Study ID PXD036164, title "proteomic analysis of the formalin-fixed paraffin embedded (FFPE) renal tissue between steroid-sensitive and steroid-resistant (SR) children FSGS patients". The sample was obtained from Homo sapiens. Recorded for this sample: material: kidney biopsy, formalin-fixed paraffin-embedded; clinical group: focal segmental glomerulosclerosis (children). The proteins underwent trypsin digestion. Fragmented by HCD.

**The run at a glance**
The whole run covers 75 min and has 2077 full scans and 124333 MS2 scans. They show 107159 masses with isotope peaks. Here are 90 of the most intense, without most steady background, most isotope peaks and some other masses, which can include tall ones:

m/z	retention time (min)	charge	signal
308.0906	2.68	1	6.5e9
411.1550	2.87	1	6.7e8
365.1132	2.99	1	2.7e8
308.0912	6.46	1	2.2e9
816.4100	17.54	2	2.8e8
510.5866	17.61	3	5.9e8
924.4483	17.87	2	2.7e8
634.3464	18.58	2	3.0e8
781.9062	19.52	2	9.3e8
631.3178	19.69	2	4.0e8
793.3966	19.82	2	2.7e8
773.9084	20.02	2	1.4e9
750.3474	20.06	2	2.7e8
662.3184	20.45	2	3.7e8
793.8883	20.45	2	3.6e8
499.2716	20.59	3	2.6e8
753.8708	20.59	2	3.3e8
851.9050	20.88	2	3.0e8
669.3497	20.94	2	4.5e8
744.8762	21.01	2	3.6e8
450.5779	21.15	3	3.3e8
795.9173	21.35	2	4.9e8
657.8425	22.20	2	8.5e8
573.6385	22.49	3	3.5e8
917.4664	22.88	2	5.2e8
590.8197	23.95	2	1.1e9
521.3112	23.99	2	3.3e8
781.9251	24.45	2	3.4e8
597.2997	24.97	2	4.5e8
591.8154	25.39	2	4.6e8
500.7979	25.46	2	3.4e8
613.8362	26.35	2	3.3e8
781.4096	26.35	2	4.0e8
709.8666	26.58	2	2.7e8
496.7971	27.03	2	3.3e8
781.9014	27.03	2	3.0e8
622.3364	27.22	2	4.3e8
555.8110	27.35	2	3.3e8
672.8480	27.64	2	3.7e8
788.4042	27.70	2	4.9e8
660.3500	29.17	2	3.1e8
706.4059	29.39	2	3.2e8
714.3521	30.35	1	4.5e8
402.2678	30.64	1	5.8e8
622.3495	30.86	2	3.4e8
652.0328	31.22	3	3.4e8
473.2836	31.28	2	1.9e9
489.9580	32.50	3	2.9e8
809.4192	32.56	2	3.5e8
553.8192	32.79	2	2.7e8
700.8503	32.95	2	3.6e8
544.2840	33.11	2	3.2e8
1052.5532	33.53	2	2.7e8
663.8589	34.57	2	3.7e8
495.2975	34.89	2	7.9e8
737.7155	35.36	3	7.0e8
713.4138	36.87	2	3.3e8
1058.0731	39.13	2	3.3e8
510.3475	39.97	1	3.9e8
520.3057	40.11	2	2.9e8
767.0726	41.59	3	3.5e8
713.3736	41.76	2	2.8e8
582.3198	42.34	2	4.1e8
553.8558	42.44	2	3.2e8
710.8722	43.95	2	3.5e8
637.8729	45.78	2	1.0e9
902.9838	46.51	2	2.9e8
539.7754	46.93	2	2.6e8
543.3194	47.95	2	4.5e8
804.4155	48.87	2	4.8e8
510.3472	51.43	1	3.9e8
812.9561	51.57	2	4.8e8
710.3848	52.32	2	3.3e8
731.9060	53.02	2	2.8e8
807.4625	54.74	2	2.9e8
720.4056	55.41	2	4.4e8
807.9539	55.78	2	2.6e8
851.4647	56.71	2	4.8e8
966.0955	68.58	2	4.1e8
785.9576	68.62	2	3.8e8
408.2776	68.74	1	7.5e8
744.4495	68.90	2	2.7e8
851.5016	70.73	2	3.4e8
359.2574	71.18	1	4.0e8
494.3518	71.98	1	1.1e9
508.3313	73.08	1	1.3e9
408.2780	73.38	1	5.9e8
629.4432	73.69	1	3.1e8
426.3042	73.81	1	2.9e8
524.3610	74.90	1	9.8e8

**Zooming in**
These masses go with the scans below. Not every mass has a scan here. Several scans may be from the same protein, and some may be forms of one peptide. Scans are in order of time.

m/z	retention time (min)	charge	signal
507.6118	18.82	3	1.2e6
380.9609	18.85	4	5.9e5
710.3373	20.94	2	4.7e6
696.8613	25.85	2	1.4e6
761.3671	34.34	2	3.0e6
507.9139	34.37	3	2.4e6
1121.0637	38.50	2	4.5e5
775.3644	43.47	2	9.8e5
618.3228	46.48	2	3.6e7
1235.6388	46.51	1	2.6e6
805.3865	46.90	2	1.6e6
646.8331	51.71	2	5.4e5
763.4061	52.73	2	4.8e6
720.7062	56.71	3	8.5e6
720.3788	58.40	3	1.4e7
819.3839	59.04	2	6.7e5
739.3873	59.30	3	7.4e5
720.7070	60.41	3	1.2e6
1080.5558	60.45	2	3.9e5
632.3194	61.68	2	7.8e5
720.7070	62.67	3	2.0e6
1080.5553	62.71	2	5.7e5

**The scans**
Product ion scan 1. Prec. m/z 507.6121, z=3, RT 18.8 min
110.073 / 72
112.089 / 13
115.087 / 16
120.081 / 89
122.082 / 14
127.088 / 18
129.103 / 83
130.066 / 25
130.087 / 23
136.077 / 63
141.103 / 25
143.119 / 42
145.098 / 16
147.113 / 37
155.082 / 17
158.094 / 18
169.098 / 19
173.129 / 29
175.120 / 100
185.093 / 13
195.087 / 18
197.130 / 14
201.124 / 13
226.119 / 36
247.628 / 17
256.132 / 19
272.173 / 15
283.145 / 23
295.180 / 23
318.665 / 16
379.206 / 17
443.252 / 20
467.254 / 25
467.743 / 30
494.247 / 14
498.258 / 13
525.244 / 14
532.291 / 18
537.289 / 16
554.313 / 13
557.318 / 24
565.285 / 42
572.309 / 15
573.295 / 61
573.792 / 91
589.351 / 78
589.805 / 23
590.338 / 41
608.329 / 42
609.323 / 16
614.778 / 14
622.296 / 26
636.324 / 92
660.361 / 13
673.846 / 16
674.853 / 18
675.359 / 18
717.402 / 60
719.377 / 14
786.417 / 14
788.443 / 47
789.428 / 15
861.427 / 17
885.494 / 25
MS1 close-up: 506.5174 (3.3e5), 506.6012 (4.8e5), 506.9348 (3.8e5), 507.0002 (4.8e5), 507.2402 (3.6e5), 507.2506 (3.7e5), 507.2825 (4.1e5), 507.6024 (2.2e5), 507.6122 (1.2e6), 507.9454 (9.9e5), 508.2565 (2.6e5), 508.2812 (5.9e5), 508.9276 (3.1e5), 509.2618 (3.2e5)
Candidate sequences:
  RHEAAAPAGAPLGFR, 99%
Annotated peaks:
- 110.073: immonium H
- 120.081: immonium F
- 141.103: internal AP-CO
- 158.094: y1-NH3
- 169.098: internal AP
- 175.120: y1
- 226.119: internal PAG
- 247.628: b4++
- 283.145: b5++
- 295.180: y5++
- 318.665: b6++
- 379.206: y3
- 443.252: y9++
- 494.247: b4
- 537.289: a5
- 565.285: b5
- 589.351: y5
- 608.329: a6
- 636.324: b6
- 673.846: b14++
- 717.402: y7
- 788.443: y8
- 861.427: b9
- 885.494: y9

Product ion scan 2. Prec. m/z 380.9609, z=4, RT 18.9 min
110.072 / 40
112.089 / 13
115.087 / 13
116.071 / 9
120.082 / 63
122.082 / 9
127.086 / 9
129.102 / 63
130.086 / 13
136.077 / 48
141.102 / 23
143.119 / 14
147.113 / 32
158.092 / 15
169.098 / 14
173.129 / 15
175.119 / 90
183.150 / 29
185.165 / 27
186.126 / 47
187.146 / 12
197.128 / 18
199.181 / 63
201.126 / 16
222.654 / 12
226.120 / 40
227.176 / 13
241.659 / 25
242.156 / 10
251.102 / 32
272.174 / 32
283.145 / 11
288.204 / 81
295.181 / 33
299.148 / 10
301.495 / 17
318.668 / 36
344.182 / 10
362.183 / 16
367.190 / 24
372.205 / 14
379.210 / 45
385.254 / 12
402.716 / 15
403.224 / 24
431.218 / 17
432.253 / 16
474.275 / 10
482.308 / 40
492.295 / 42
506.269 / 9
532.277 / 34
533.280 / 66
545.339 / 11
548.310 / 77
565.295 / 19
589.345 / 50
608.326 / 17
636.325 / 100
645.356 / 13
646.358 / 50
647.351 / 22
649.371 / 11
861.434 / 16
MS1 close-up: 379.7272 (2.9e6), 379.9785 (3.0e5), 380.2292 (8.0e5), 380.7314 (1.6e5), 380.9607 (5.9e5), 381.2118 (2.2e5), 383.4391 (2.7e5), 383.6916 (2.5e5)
Same neutral mass as scan 1, in a different charge state and at about the same time. Recurring here: scan 1's b5++, b6, b6++, b9, y1, y3, y5 and y5++.
Candidate sequences:
  RHEAAAPAGAPLGFR, 99%
Annotated peaks:
- 110.072: immonium H
- 112.089: immonium R-NH3
- 120.082: immonium F
- 158.092: y1-NH3
- 175.119: y1
- 226.120: internal PAG
- 283.145: b5++
- 295.181: y5++
- 318.668: b6++
- 362.183: y3-NH3
- 367.190: b7++
- 379.210: y3
- 402.716: b8++
- 431.218: b9++
- 492.295: y4
- 506.269: b11-H2O++
- 565.295: b5
- 589.345: y5
- 608.326: a6
- 636.325: b6
- 861.434: b9

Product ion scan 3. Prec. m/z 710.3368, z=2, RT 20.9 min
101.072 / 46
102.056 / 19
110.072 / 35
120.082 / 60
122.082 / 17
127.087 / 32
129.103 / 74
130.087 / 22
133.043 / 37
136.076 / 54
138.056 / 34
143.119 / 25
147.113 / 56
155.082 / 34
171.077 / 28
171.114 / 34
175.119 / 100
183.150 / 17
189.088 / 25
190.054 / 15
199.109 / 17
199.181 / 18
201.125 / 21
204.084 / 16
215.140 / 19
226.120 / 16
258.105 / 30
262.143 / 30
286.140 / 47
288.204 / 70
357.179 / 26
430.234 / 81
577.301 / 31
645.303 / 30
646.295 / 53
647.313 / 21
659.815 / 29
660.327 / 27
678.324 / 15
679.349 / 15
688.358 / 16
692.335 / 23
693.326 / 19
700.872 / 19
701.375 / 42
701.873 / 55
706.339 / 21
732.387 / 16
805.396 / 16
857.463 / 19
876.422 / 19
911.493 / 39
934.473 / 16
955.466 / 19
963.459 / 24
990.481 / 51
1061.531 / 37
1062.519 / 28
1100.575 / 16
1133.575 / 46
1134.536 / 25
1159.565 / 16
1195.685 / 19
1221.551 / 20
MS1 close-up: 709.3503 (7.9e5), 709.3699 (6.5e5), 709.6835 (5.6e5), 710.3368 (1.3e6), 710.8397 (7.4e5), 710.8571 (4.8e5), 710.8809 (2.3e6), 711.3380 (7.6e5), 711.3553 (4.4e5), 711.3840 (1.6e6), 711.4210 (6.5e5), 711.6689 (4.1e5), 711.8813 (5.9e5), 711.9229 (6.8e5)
Candidate sequences:
  TPC[Carbamidomethyl]AGGAVEFPADK, 99%
Annotated peaks:
- 102.056: immonium E
- 120.082: immonium F
- 129.103: y1-H2O
- 130.087: y1-NH3
- 133.043: immonium C(cam)
- 147.113: y1
- 171.114: a2
- 199.109: b2
- 262.143: y2
- 357.179: internal GAVE
- 430.234: y4
- 577.301: y5
- 659.815: y13++
- 706.339: y6
- 805.396: y7
- 990.481: y10
- 1061.531: y11
- 1221.551: y12

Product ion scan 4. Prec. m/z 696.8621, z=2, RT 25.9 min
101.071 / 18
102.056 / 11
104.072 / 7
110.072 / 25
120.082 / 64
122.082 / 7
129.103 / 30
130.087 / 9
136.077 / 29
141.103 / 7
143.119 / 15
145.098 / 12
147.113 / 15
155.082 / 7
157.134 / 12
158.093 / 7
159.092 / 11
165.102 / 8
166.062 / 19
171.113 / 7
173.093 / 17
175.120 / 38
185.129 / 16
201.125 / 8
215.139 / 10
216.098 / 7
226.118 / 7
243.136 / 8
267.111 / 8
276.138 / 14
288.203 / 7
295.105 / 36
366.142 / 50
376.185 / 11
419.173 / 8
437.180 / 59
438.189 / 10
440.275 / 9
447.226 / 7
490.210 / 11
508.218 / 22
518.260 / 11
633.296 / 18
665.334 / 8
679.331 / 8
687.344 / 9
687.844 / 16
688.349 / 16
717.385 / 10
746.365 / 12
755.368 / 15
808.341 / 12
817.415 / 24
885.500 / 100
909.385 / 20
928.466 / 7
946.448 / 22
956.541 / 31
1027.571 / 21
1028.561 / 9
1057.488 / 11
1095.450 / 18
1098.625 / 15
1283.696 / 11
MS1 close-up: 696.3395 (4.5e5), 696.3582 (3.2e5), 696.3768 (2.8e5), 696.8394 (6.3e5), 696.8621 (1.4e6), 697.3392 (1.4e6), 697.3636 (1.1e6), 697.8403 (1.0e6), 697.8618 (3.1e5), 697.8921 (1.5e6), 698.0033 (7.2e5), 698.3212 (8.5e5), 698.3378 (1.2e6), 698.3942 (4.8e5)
Candidate sequences:
  [Formyl]-HEAAAPAGAPLGFR, 40%
Annotated peaks:
- 102.056: immonium E
- 110.072: immonium H
- 120.082: immonium F
- 143.119: internal LG-CO
- 158.093: y1-NH3
- 166.062: b1
- 171.113: internal LG
- 175.120: y1
- 226.118: internal PAG
- 267.111: a2
- 295.105: b2
- 366.142: b3
- 419.173: b4-H2O
- 437.180: b4
- 490.210: b5-H2O
- 508.218: b5
- 688.349: parent-NH3++
- 885.500: y9
- 956.541: y10
- 1027.571: y11

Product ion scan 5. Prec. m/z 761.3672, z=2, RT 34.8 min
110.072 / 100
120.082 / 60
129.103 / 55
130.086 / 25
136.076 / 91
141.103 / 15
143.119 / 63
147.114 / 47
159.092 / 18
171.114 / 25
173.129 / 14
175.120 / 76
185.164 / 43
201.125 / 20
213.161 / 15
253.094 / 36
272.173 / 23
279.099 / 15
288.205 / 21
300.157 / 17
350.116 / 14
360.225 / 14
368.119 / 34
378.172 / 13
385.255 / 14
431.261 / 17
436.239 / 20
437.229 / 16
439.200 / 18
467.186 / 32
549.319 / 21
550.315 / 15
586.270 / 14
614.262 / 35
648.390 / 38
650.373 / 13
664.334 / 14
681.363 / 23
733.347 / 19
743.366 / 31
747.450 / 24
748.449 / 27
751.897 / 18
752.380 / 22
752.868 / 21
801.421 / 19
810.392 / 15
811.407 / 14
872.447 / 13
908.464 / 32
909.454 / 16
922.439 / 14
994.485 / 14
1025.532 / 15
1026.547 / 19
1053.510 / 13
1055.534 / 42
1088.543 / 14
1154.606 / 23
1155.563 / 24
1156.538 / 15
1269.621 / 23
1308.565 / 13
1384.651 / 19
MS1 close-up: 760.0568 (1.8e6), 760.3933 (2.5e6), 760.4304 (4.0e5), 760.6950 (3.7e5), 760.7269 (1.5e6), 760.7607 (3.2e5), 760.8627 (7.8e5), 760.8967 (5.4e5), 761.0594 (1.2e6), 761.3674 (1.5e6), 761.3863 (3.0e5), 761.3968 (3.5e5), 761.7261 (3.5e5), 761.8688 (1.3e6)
Candidate sequences:
  HDDVFFPPSASFR, 98%
Annotated peaks:
- 110.072: immonium H
- 120.082: immonium F
- 175.120: y1
- 253.094: b2
- 350.116: b3-H2O
- 368.119: b3
- 467.186: b4
- 614.262: b5
- 664.334: y6
- 908.464: y8
- 1055.534: y9
- 1154.606: y10
- 1269.621: y11
- 1384.651: y12

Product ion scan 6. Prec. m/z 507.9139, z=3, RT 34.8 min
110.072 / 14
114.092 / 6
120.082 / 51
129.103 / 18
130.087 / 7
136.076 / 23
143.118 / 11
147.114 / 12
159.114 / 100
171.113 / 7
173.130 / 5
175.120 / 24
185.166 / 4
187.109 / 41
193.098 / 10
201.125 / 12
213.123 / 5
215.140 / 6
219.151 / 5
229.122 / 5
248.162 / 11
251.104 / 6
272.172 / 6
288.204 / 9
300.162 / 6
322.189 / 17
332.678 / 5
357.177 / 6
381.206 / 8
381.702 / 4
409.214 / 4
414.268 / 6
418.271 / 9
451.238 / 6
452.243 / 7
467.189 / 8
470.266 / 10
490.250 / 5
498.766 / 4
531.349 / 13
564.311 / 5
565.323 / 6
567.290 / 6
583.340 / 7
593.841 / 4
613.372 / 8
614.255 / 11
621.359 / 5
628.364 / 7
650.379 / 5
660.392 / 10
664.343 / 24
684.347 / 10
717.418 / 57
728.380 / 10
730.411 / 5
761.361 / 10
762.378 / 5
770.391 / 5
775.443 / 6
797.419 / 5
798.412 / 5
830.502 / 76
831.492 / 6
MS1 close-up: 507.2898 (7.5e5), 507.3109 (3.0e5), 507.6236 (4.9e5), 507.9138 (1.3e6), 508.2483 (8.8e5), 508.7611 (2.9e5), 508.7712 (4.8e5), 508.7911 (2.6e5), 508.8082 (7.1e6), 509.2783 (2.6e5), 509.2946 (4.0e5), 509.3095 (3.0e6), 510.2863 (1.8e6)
Same neutral mass as scan 5, at another charge and at about the same time. The peaks in common include that scan's b4, b5, y1 and y6.
Candidate sequences:
  HDDVFFPPSASFR, 99%
Annotated peaks:
- 110.072: immonium H
- 120.082: immonium F
- 175.120: y1
- 322.189: y2
- 332.678: y6++
- 381.206: y7++
- 409.214: y3
- 467.189: b4
- 567.290: y5
- 614.255: b5
- 664.343: y6
- 761.361: parent++

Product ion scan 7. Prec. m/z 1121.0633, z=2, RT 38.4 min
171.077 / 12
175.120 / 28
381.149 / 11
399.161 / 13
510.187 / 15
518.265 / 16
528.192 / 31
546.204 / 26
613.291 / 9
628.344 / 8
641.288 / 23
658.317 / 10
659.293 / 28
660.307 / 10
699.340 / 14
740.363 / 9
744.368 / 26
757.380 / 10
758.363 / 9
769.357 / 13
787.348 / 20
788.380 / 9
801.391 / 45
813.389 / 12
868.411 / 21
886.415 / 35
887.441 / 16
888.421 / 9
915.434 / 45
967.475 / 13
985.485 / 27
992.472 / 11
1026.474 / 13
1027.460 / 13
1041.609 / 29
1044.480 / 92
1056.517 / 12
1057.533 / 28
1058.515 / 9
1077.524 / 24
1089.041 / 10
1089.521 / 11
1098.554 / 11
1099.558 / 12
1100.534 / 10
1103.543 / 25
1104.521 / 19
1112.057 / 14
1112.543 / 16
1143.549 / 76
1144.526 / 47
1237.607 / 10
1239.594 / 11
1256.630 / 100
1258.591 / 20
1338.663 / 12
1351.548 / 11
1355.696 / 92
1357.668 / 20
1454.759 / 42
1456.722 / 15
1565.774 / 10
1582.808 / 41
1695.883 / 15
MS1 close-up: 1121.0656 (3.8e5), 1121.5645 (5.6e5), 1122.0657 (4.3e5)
Candidate sequences:
  EADTEIQVVLVENGPETGGAGR, 99%
Annotated peaks:
- 175.120: y1
- 518.265: y6
- 528.192: b5-H2O
- 546.204: b5
- 641.288: b6-H2O
- 659.293: b6
- 744.368: y8
- 787.348: b7
- 801.391: y9
- 868.411: b8-H2O
- 886.415: b8
- 915.434: y10
- 967.475: b9-H2O
- 985.485: b9
- 1026.474: y11-H2O
- 1027.460: y11-NH3
- 1044.480: y11
- 1056.517: y21++
- 1098.554: b10
- 1099.558: b10 iso1
- 1112.057: parent-H2O++
- 1112.543: parent-NH3++
- 1143.549: y12
- 1239.594: y13-NH3
- 1256.630: y13
- 1338.663: y14-NH3
- 1355.696: y14
- 1454.759: y15
- 1565.774: y16-NH3
- 1582.808: y16
- 1695.883: y17

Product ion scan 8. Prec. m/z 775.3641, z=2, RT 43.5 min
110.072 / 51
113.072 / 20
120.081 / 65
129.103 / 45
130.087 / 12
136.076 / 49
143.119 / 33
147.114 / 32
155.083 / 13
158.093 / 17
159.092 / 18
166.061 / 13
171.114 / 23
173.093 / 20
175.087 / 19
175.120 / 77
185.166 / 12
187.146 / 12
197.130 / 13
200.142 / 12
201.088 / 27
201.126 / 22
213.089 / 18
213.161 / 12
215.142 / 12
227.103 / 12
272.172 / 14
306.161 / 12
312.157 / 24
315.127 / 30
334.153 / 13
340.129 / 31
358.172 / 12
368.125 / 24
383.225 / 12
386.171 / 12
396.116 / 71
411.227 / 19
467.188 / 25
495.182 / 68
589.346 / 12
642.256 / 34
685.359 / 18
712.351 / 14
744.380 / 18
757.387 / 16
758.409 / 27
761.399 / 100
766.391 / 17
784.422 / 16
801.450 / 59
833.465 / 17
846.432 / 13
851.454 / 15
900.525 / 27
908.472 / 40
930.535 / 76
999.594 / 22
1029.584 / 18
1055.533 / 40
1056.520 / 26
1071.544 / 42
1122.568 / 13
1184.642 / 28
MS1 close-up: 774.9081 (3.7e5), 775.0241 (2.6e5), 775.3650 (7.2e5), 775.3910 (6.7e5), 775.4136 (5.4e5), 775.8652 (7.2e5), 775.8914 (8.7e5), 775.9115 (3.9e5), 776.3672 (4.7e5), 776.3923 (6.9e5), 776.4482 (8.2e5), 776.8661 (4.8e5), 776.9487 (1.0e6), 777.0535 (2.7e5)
Compared with scan 6, the neutral mass is about 27.99 Da heavier. Recurring here: scan 6's y1. Moved by the same mass: that scan's b4 to 495.182, b5 to 642.256.
Candidate sequences:
  [Formyl]-HDDVFFPPSASFR, 90%
Annotated peaks:
- 110.072: immonium H
- 120.081: immonium F
- 158.093: y1-NH3
- 166.061: b1
- 175.120: y1
- 368.125: a3
- 396.116: b3
- 467.188: a4
- 495.182: b4
- 642.256: b5
- 744.380: y7-NH3
- 761.399: y7
- 908.472: y8
- 1055.533: y9

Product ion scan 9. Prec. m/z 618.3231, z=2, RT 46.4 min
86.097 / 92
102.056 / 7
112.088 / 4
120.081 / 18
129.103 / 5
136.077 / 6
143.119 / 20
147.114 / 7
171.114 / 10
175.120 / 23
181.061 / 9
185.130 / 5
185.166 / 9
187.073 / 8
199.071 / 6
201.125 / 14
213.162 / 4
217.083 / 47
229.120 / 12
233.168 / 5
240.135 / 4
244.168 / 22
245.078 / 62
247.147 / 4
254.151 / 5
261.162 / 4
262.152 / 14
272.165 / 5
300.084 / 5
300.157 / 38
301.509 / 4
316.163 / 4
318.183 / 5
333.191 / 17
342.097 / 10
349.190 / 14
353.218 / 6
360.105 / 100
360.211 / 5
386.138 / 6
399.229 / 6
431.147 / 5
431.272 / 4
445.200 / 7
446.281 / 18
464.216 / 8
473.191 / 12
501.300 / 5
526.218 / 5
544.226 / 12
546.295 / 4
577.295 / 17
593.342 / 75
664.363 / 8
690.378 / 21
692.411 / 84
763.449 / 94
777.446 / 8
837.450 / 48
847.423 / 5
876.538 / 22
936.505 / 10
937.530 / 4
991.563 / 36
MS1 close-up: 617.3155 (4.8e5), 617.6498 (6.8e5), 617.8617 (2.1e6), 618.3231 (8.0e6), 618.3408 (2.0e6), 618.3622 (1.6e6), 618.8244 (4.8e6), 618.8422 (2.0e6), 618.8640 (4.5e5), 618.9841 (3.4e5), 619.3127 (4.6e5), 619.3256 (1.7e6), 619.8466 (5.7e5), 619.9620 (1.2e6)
Candidate sequences:
  DEDLAVFLASR, 99%
Annotated peaks:
- 86.097: immonium L/I
- 102.056: immonium E
- 112.088: immonium R-NH3
- 120.081: immonium F
- 143.119: internal AV-CO
- 171.114: internal AV
- 175.120: y1
- 185.130: internal LA
- 201.125: internal DL-CO
- 217.083: a2
- 229.120: internal DL
- 233.168: internal FL-CO
- 245.078: b2
- 247.147: internal VF
- 261.162: internal FL
- 262.152: y2
- 316.163: y3-NH3
- 318.183: internal AVF
- 333.191: y3
- 342.097: b3-H2O
- 360.105: b3
- 446.281: y4
- 473.191: b4
- 526.218: b5-H2O
- 544.226: b5
- 593.342: y5
- 692.411: y6
- 763.449: y7
- 876.538: y8
- 991.563: y9
Likely interfering peptide: ADLVFIIDSSR/2 at m/z 618.34, with b2 187.073, b3 300.157, b4 399.229, y4 464.216, b5 546.295, y5 577.295, y6 690.378, y7 837.450

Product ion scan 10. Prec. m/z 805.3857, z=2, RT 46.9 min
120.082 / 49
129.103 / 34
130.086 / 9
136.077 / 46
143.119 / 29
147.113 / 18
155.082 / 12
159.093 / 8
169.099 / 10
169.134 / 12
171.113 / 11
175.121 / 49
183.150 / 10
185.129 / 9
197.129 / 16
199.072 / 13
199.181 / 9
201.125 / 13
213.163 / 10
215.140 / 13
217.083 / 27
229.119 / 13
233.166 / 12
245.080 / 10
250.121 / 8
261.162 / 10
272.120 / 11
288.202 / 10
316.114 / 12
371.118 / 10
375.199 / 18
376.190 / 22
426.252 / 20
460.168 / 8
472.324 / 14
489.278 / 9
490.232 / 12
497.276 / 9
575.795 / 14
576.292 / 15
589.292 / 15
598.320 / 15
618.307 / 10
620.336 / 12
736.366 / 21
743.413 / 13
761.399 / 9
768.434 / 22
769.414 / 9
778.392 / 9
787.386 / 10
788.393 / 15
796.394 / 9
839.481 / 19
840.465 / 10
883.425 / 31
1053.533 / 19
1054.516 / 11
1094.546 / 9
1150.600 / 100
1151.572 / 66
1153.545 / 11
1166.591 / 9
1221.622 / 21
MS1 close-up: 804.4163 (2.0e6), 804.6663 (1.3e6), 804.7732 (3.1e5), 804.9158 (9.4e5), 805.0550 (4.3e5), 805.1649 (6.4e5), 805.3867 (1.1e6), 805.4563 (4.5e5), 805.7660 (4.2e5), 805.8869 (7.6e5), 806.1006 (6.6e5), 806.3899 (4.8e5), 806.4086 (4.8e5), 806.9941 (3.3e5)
Candidate sequences:
  SGDEAPGLFFVDAER, 99%
Annotated peaks:
- 120.082: immonium F
- 175.121: y1
- 316.114: internal DEA
- 371.118: b4-H2O
- 375.199: y3
- 460.168: b5
- 490.232: y4
- 575.795: y10++
- 576.292: y10++ iso1
- 589.292: y5
- 736.366: y6
- 883.425: y7
- 1053.533: y9
- 1150.600: y10
- 1221.622: y11

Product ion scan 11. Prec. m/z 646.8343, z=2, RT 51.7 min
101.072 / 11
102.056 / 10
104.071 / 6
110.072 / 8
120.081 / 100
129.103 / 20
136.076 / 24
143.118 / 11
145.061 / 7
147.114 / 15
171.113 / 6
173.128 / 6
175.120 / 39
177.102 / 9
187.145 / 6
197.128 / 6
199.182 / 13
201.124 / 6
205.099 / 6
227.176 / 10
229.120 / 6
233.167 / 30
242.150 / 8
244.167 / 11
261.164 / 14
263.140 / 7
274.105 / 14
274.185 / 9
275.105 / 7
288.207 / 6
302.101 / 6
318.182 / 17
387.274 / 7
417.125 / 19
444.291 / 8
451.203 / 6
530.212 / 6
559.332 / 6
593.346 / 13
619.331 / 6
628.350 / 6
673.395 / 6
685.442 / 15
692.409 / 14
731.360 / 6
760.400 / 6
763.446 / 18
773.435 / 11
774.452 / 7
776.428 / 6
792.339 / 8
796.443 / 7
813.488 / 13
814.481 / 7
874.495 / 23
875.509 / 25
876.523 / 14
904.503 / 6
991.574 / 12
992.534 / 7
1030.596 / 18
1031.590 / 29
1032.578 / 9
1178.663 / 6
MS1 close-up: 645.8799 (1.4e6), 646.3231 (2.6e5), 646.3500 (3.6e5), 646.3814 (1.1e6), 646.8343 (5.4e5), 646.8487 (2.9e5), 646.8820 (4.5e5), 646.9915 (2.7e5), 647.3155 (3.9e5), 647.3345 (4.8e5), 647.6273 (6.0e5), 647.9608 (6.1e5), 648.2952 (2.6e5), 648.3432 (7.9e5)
Relative to scan 9, this peptide measures about 57.02 Da heavier. The peaks in common include scan 9's y1, y5, y6, y7, y8 and y9. Moved by the same mass: scan 9's b2 to 302.101, b3 to 417.125, b4 to 530.212.
Candidate sequences:
  [Carbamidomethyl]-DEDLAVFLASR, 55%
  DE[Carbamidomethyl]DLAVFLASR, 10%
  D[Carbamidomethyl]EDLAVFLASR, 5%
Annotated peaks (first sequence):
- 102.056: immonium E
- 120.081: immonium F
- 145.061: a1
- 175.120: y1
- 274.105: a2
- 302.101: b2
- 318.182: internal AVF
- 417.125: b3
- 530.212: b4
- 593.346: y5
- 692.409: y6
- 763.446: y7
- 876.523: y8
- 991.574: y9

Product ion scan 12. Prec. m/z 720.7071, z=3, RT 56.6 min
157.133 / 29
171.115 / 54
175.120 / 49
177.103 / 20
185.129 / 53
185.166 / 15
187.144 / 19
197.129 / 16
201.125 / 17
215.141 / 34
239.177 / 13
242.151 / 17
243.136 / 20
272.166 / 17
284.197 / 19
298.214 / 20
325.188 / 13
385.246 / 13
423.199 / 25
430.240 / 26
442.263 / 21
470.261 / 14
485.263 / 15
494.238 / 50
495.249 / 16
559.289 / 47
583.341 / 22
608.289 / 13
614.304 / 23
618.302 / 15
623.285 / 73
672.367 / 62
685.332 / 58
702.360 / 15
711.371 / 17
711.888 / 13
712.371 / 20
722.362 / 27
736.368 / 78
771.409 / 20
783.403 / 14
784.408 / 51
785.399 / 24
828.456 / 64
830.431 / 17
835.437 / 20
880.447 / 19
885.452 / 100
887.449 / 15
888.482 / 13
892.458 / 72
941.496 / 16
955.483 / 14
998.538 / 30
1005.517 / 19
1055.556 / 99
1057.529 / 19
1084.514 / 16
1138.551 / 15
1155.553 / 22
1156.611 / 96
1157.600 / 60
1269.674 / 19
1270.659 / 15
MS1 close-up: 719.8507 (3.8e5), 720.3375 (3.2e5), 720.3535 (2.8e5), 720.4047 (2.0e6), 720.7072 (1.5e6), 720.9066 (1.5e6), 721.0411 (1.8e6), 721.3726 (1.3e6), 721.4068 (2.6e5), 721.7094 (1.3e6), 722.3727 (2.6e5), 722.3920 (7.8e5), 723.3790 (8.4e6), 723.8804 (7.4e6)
Candidate sequences:
  ALLADVAEN[Deamidated]GEALGVLEATM[Oxidation]R, 60%
Annotated peaks:
- 157.133: a2
- 175.120: y1
- 185.129: b2
- 242.151: internal ALG
- 298.214: b3
- 423.199: y3
- 430.240: y4-CH4SO
- 494.238: y4
- 559.289: y5-CH4SO
- 583.341: b6
- 623.285: y5
- 672.367: y6-CH4SO
- 736.368: y6
- 828.456: y8-CH4SO
- 835.437: y7
- 880.447: b9-H2O
- 892.458: y8
- 955.483: b10
- 1084.514: b11
- 1155.553: b12

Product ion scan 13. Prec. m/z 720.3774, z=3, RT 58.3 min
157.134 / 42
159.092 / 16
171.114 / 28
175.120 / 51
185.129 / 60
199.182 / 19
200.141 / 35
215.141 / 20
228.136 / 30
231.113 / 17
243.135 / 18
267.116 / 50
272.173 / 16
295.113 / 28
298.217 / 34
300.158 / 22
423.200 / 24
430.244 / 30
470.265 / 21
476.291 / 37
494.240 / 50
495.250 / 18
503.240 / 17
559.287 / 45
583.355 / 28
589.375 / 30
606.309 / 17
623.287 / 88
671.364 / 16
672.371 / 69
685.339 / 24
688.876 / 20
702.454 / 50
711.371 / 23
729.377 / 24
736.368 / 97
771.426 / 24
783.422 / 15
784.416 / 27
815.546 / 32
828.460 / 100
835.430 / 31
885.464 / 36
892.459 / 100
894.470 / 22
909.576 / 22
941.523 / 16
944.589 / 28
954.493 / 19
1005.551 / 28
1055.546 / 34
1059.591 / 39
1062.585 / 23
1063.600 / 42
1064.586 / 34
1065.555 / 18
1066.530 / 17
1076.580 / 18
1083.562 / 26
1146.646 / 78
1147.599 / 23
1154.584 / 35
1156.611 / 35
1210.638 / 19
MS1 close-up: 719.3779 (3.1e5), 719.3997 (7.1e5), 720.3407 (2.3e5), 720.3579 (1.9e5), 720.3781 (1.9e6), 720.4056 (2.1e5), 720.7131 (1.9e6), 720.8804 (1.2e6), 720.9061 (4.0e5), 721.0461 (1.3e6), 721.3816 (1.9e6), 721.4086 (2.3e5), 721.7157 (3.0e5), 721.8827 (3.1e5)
Candidate sequences:
  ALLADVAENGEALGVLEATM[Oxidation]R, 99%
Annotated peaks:
- 157.134: a2
- 175.120: y1
- 185.129: b2
- 298.217: b3
- 300.158: internal LAD
- 423.200: y3
- 430.244: y4-CH4SO
- 494.240: y4
- 559.287: y5-CH4SO
- 583.355: b6
- 623.287: y5
- 672.371: y6-CH4SO
- 736.368: y6
- 783.422: b8
- 828.460: y8-CH4SO
- 835.430: y7
- 892.459: y8
- 954.493: b10
- 1005.551: y9
- 1076.580: y10
- 1154.584: b12

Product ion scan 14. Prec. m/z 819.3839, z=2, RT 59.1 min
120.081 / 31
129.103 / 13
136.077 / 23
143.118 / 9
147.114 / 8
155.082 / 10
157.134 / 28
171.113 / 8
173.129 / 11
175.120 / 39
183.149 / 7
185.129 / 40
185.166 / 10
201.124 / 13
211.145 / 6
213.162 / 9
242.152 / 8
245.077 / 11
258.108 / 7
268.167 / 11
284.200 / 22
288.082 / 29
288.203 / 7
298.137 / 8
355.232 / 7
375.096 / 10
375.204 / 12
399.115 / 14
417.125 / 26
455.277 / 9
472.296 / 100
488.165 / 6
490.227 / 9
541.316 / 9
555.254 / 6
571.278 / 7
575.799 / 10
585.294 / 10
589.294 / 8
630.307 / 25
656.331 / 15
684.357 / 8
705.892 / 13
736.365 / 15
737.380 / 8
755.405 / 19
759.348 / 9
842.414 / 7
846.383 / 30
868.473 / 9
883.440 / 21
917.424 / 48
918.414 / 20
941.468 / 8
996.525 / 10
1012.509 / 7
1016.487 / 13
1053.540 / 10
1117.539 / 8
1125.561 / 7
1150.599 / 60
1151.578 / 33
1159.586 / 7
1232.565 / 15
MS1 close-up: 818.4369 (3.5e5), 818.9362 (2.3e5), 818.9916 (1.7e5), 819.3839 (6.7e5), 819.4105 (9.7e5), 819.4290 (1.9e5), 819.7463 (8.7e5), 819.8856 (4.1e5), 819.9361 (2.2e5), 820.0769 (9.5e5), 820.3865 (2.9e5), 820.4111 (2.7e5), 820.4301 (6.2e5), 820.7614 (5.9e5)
Compared with scan 10, this peptide measures about 28.00 Da heavier. Recurring here: that scan's y3, y4, y5, y6, y7, y9, y10 and y10++. Shifted by that mass: scan 10's b5 to 488.165.
Candidate sequences:
  [Formyl]-SGDEAPGLFFVDAER, 75%
  S[Formyl]GDEAPGLFFVDAER, 5%
Annotated peaks (first sequence):
- 120.081: immonium F
- 175.120: y1
- 268.167: internal PGL
- 288.082: b3
- 375.204: y3
- 399.115: b4-H2O
- 417.125: b4
- 488.165: b5
- 490.227: y4
- 571.278: y5-H2O
- 575.799: y10++
- 589.294: y5
- 736.365: y6
- 883.440: y7
- 996.525: y8
- 1053.540: y9
- 1150.599: y10

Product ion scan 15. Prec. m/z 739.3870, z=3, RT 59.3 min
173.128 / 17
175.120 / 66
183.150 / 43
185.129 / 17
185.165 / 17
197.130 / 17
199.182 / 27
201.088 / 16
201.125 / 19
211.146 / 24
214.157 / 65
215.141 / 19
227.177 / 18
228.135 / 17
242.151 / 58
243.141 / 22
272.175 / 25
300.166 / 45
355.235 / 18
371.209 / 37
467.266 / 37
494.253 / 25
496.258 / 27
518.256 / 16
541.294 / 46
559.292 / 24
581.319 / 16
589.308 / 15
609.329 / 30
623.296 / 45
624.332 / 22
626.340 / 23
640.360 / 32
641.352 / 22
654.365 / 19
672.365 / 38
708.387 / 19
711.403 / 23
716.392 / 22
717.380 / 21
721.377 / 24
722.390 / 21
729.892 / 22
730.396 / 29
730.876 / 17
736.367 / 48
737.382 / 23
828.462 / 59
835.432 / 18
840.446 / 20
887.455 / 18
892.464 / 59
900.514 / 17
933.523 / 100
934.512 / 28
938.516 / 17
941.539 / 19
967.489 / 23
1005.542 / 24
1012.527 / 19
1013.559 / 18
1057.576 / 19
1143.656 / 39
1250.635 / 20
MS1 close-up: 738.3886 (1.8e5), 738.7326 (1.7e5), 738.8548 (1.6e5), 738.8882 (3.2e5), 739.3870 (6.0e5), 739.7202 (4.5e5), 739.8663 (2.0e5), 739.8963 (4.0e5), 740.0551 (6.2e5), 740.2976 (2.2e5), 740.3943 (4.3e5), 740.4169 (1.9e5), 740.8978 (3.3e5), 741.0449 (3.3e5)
Against scan 13, this peptide measures about 57.03 Da heavier. The peaks in common include that scan's y1, y6, y7, y8 and y9. Shifted by that mass: scan 13's b2 to 242.151, b8 to 840.446.
Candidate sequences:
  [Carbamidomethyl]-ALLADVAENGEALGVLEATM[Oxidation]R, 70%
Annotated peaks:
- 175.120: y1
- 214.157: a2
- 242.151: b2
- 355.235: b3
- 541.294: b5
- 640.360: b6
- 672.365: y6-CH4SO
- 711.403: b7
- 736.367: y6
- 828.462: y8-CH4SO
- 835.432: y7
- 840.446: b8
- 892.464: y8
- 941.539: y9-CH4SO
- 1005.542: y9

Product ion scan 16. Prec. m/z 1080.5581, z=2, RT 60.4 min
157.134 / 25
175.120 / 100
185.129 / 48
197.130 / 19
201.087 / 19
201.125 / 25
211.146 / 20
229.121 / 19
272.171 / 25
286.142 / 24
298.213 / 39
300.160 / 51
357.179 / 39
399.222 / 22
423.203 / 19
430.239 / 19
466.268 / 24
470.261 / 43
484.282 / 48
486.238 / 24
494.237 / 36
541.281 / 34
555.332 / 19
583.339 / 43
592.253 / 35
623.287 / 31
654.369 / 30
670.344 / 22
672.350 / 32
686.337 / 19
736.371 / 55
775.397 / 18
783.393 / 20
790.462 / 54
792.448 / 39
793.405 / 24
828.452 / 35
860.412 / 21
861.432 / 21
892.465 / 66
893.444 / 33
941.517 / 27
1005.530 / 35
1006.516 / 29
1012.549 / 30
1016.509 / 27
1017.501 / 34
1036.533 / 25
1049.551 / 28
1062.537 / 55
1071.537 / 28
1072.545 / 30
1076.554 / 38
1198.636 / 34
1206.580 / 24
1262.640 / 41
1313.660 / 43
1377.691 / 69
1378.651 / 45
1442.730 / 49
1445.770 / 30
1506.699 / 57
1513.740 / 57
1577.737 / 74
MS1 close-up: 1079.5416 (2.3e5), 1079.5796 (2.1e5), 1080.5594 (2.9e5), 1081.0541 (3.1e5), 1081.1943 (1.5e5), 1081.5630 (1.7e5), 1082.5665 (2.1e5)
Against scan 13, the neutral mass is about 0.99 Da heavier. Recurring here: scan 13's b3, y1, y3, y4, y5, y6, y8 and y9.
Candidate sequences:
  ALLADVAEN[Deamidated]GEALGVLEATM[Oxidation]R, 99%
Annotated peaks:
- 157.134: a2
- 175.120: y1
- 185.129: b2
- 286.142: internal ADV
- 298.213: b3
- 357.179: internal ADVA
- 399.222: internal LADV
- 423.203: y3
- 430.239: y4-CH4SO
- 466.268: b5-H2O
- 484.282: b5
- 494.237: y4
- 583.339: b6
- 623.287: y5
- 736.371: y6
- 892.465: y8
- 1005.530: y9
- 1036.533: y20-NH3++
- 1071.537: parent-H2O++
- 1262.640: y12
- 1377.691: y13
- 1506.699: y14
- 1577.737: y15

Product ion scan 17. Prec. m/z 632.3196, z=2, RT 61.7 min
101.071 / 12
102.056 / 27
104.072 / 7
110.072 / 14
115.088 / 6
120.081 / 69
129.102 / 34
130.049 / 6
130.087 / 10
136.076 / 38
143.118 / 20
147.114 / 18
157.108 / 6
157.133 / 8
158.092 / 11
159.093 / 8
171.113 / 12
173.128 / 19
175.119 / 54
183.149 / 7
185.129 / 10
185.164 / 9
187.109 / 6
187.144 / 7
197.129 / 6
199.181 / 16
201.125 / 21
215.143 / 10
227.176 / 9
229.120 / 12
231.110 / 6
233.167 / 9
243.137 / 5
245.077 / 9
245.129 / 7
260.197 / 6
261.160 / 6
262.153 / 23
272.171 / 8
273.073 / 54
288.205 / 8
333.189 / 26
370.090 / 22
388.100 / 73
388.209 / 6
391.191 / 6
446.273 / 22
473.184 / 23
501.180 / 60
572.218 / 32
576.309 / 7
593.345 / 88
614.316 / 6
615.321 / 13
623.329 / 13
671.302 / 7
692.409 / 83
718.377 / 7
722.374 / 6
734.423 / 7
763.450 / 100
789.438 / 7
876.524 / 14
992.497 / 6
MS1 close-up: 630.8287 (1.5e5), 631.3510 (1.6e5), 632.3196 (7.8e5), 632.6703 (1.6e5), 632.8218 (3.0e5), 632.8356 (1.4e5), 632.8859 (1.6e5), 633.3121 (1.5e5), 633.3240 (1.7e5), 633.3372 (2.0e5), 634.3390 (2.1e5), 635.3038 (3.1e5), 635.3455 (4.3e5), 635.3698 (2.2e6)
Compared with scan 9, this peptide measures about 27.99 Da heavier. Shared peaks include scan 9's y1, y2, y3, y4, y5, y6, y7 and y8. Shifted by that mass: scan 9's b2 to 273.073, b3 to 388.100, b4 to 501.180, b5 to 572.218.
Candidate sequences:
  [Formyl]-DEDLAVFLASR, 85%
Annotated peaks:
- 102.056: immonium E
- 120.081: immonium F
- 143.118: internal AV-CO
- 157.108: y1-H2O
- 157.133: internal LA-CO
- 158.092: y1-NH3
- 171.113: internal AV
- 175.119: y1
- 185.129: internal LA
- 201.125: internal DL-CO
- 229.120: internal DL
- 233.167: internal FL-CO
- 245.077: a2
- 245.129: y2-NH3
- 261.160: internal FL
- 262.153: y2
- 273.073: b2
- 333.189: y3
- 370.090: b3-H2O
- 388.100: b3
- 446.273: y4
- 501.180: b4
- 572.218: b5
- 576.309: y5-NH3
- 593.345: y5
- 692.409: y6
- 763.450: y7
- 876.524: y8

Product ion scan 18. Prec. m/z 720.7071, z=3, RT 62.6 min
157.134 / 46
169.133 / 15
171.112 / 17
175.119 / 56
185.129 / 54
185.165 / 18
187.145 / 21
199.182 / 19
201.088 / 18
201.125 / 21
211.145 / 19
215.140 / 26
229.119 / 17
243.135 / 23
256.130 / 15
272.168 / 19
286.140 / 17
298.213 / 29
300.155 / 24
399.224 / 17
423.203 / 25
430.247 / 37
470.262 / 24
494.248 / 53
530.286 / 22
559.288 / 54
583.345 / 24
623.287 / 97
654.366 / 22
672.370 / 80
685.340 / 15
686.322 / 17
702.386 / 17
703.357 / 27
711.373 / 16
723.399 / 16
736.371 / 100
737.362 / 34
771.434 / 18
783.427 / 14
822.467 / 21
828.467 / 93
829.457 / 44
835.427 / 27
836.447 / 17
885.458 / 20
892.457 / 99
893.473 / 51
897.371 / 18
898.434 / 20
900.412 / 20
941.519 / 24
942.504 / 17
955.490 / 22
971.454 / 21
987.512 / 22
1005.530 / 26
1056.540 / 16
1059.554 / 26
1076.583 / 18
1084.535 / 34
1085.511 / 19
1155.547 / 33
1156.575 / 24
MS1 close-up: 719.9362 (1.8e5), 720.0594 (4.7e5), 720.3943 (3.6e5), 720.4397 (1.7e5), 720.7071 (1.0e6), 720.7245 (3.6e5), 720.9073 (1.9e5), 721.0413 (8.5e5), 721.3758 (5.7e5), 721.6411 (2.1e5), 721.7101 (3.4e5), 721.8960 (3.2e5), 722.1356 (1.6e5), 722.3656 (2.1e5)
The same neutral mass as scan 16, at another charge, but 2 min later. Shared peaks include that scan's b6, y1, y3, y4, y5, y6, y8 and y9.
Candidate sequences:
  ALLADVAEN[Deamidated]GEALGVLEATM[Oxidation]R, 95%
Annotated peaks:
- 157.134: a2
- 171.112: internal VA
- 175.119: y1
- 185.129: b2
- 201.088: internal AE
- 215.140: internal LE-CO
- 243.135: internal LE
- 286.140: internal ADV
- 298.213: b3
- 300.155: internal LAD
- 399.224: internal LADV
- 423.203: y3
- 494.248: y4
- 530.286: y10-NH3++
- 559.288: y5-CH4SO
- 583.345: b6
- 623.287: y5
- 672.370: y6-CH4SO
- 736.371: y6
- 771.434: y7-CH4SO
- 783.427: b8
- 835.427: y7
- 892.457: y8
- 898.434: b9
- 955.490: b10
- 987.512: y9-H2O
- 1005.530: y9
- 1059.554: y10-NH3
- 1076.583: y10
- 1084.535: b11
- 1155.547: b12

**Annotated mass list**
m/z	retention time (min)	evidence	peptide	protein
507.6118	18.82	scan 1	RHEAAAPAGAPLGFR	AMN
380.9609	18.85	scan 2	RHEAAAPAGAPLGFR	AMN
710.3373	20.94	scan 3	TPC[Carbamidomethyl]AGGAVEFPADK	AMN
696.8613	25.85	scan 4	[Formyl]-HEAAAPAGAPLGFR (only a guess)	AMN, if the peptide is right
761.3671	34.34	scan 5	HDDVFFPPSASFR	AMN
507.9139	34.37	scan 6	HDDVFFPPSASFR	AMN
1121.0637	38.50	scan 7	EADTEIQVVLVENGPETGGAGR	AMN
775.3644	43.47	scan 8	[Formyl]-HDDVFFPPSASFR	AMN
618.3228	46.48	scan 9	DEDLAVFLASR	AMN
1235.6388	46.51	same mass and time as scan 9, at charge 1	DEDLAVFLASR	AMN
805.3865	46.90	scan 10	SGDEAPGLFFVDAER	AMN
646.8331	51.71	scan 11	[Carbamidomethyl]-DEDLAVFLASR (uncertain)	AMN, if the peptide is right
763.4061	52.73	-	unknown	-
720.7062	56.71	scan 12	ALLADVAEN[Deamidated]GEALGVLEATM[Oxidation]R (uncertain)	AMN, if the peptide is right
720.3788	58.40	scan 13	ALLADVAENGEALGVLEATM[Oxidation]R	AMN
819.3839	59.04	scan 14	[Formyl]-SGDEAPGLFFVDAER (uncertain)	AMN, if the peptide is right
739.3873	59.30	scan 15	[Carbamidomethyl]-ALLADVAENGEALGVLEATM[Oxidation]R (uncertain)	AMN, if the peptide is right
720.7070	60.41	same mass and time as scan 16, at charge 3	ALLADVAEN[Deamidated]GEALGVLEATM[Oxidation]R	AMN
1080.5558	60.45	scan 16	ALLADVAEN[Deamidated]GEALGVLEATM[Oxidation]R	AMN
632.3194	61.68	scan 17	[Formyl]-DEDLAVFLASR	AMN
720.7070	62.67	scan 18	ALLADVAEN[Deamidated]GEALGVLEATM[Oxidation]R	AMN
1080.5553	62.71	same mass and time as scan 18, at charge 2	ALLADVAEN[Deamidated]GEALGVLEATM[Oxidation]R	AMN

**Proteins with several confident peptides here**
- Scans 1, 2, 3, 5, 6, 7, 8, 9, 10, 13, 16, 17 and 18: 7 peptides of Protein amnionless (AMN, Q9BXJ7). These scans cover residues 41-54, 120-134, 139-151, 176-186, 302-323, 327-347 and 393-407 of its 453 residues. Scans 4, 11, 12, 14 and 15 may belong here too.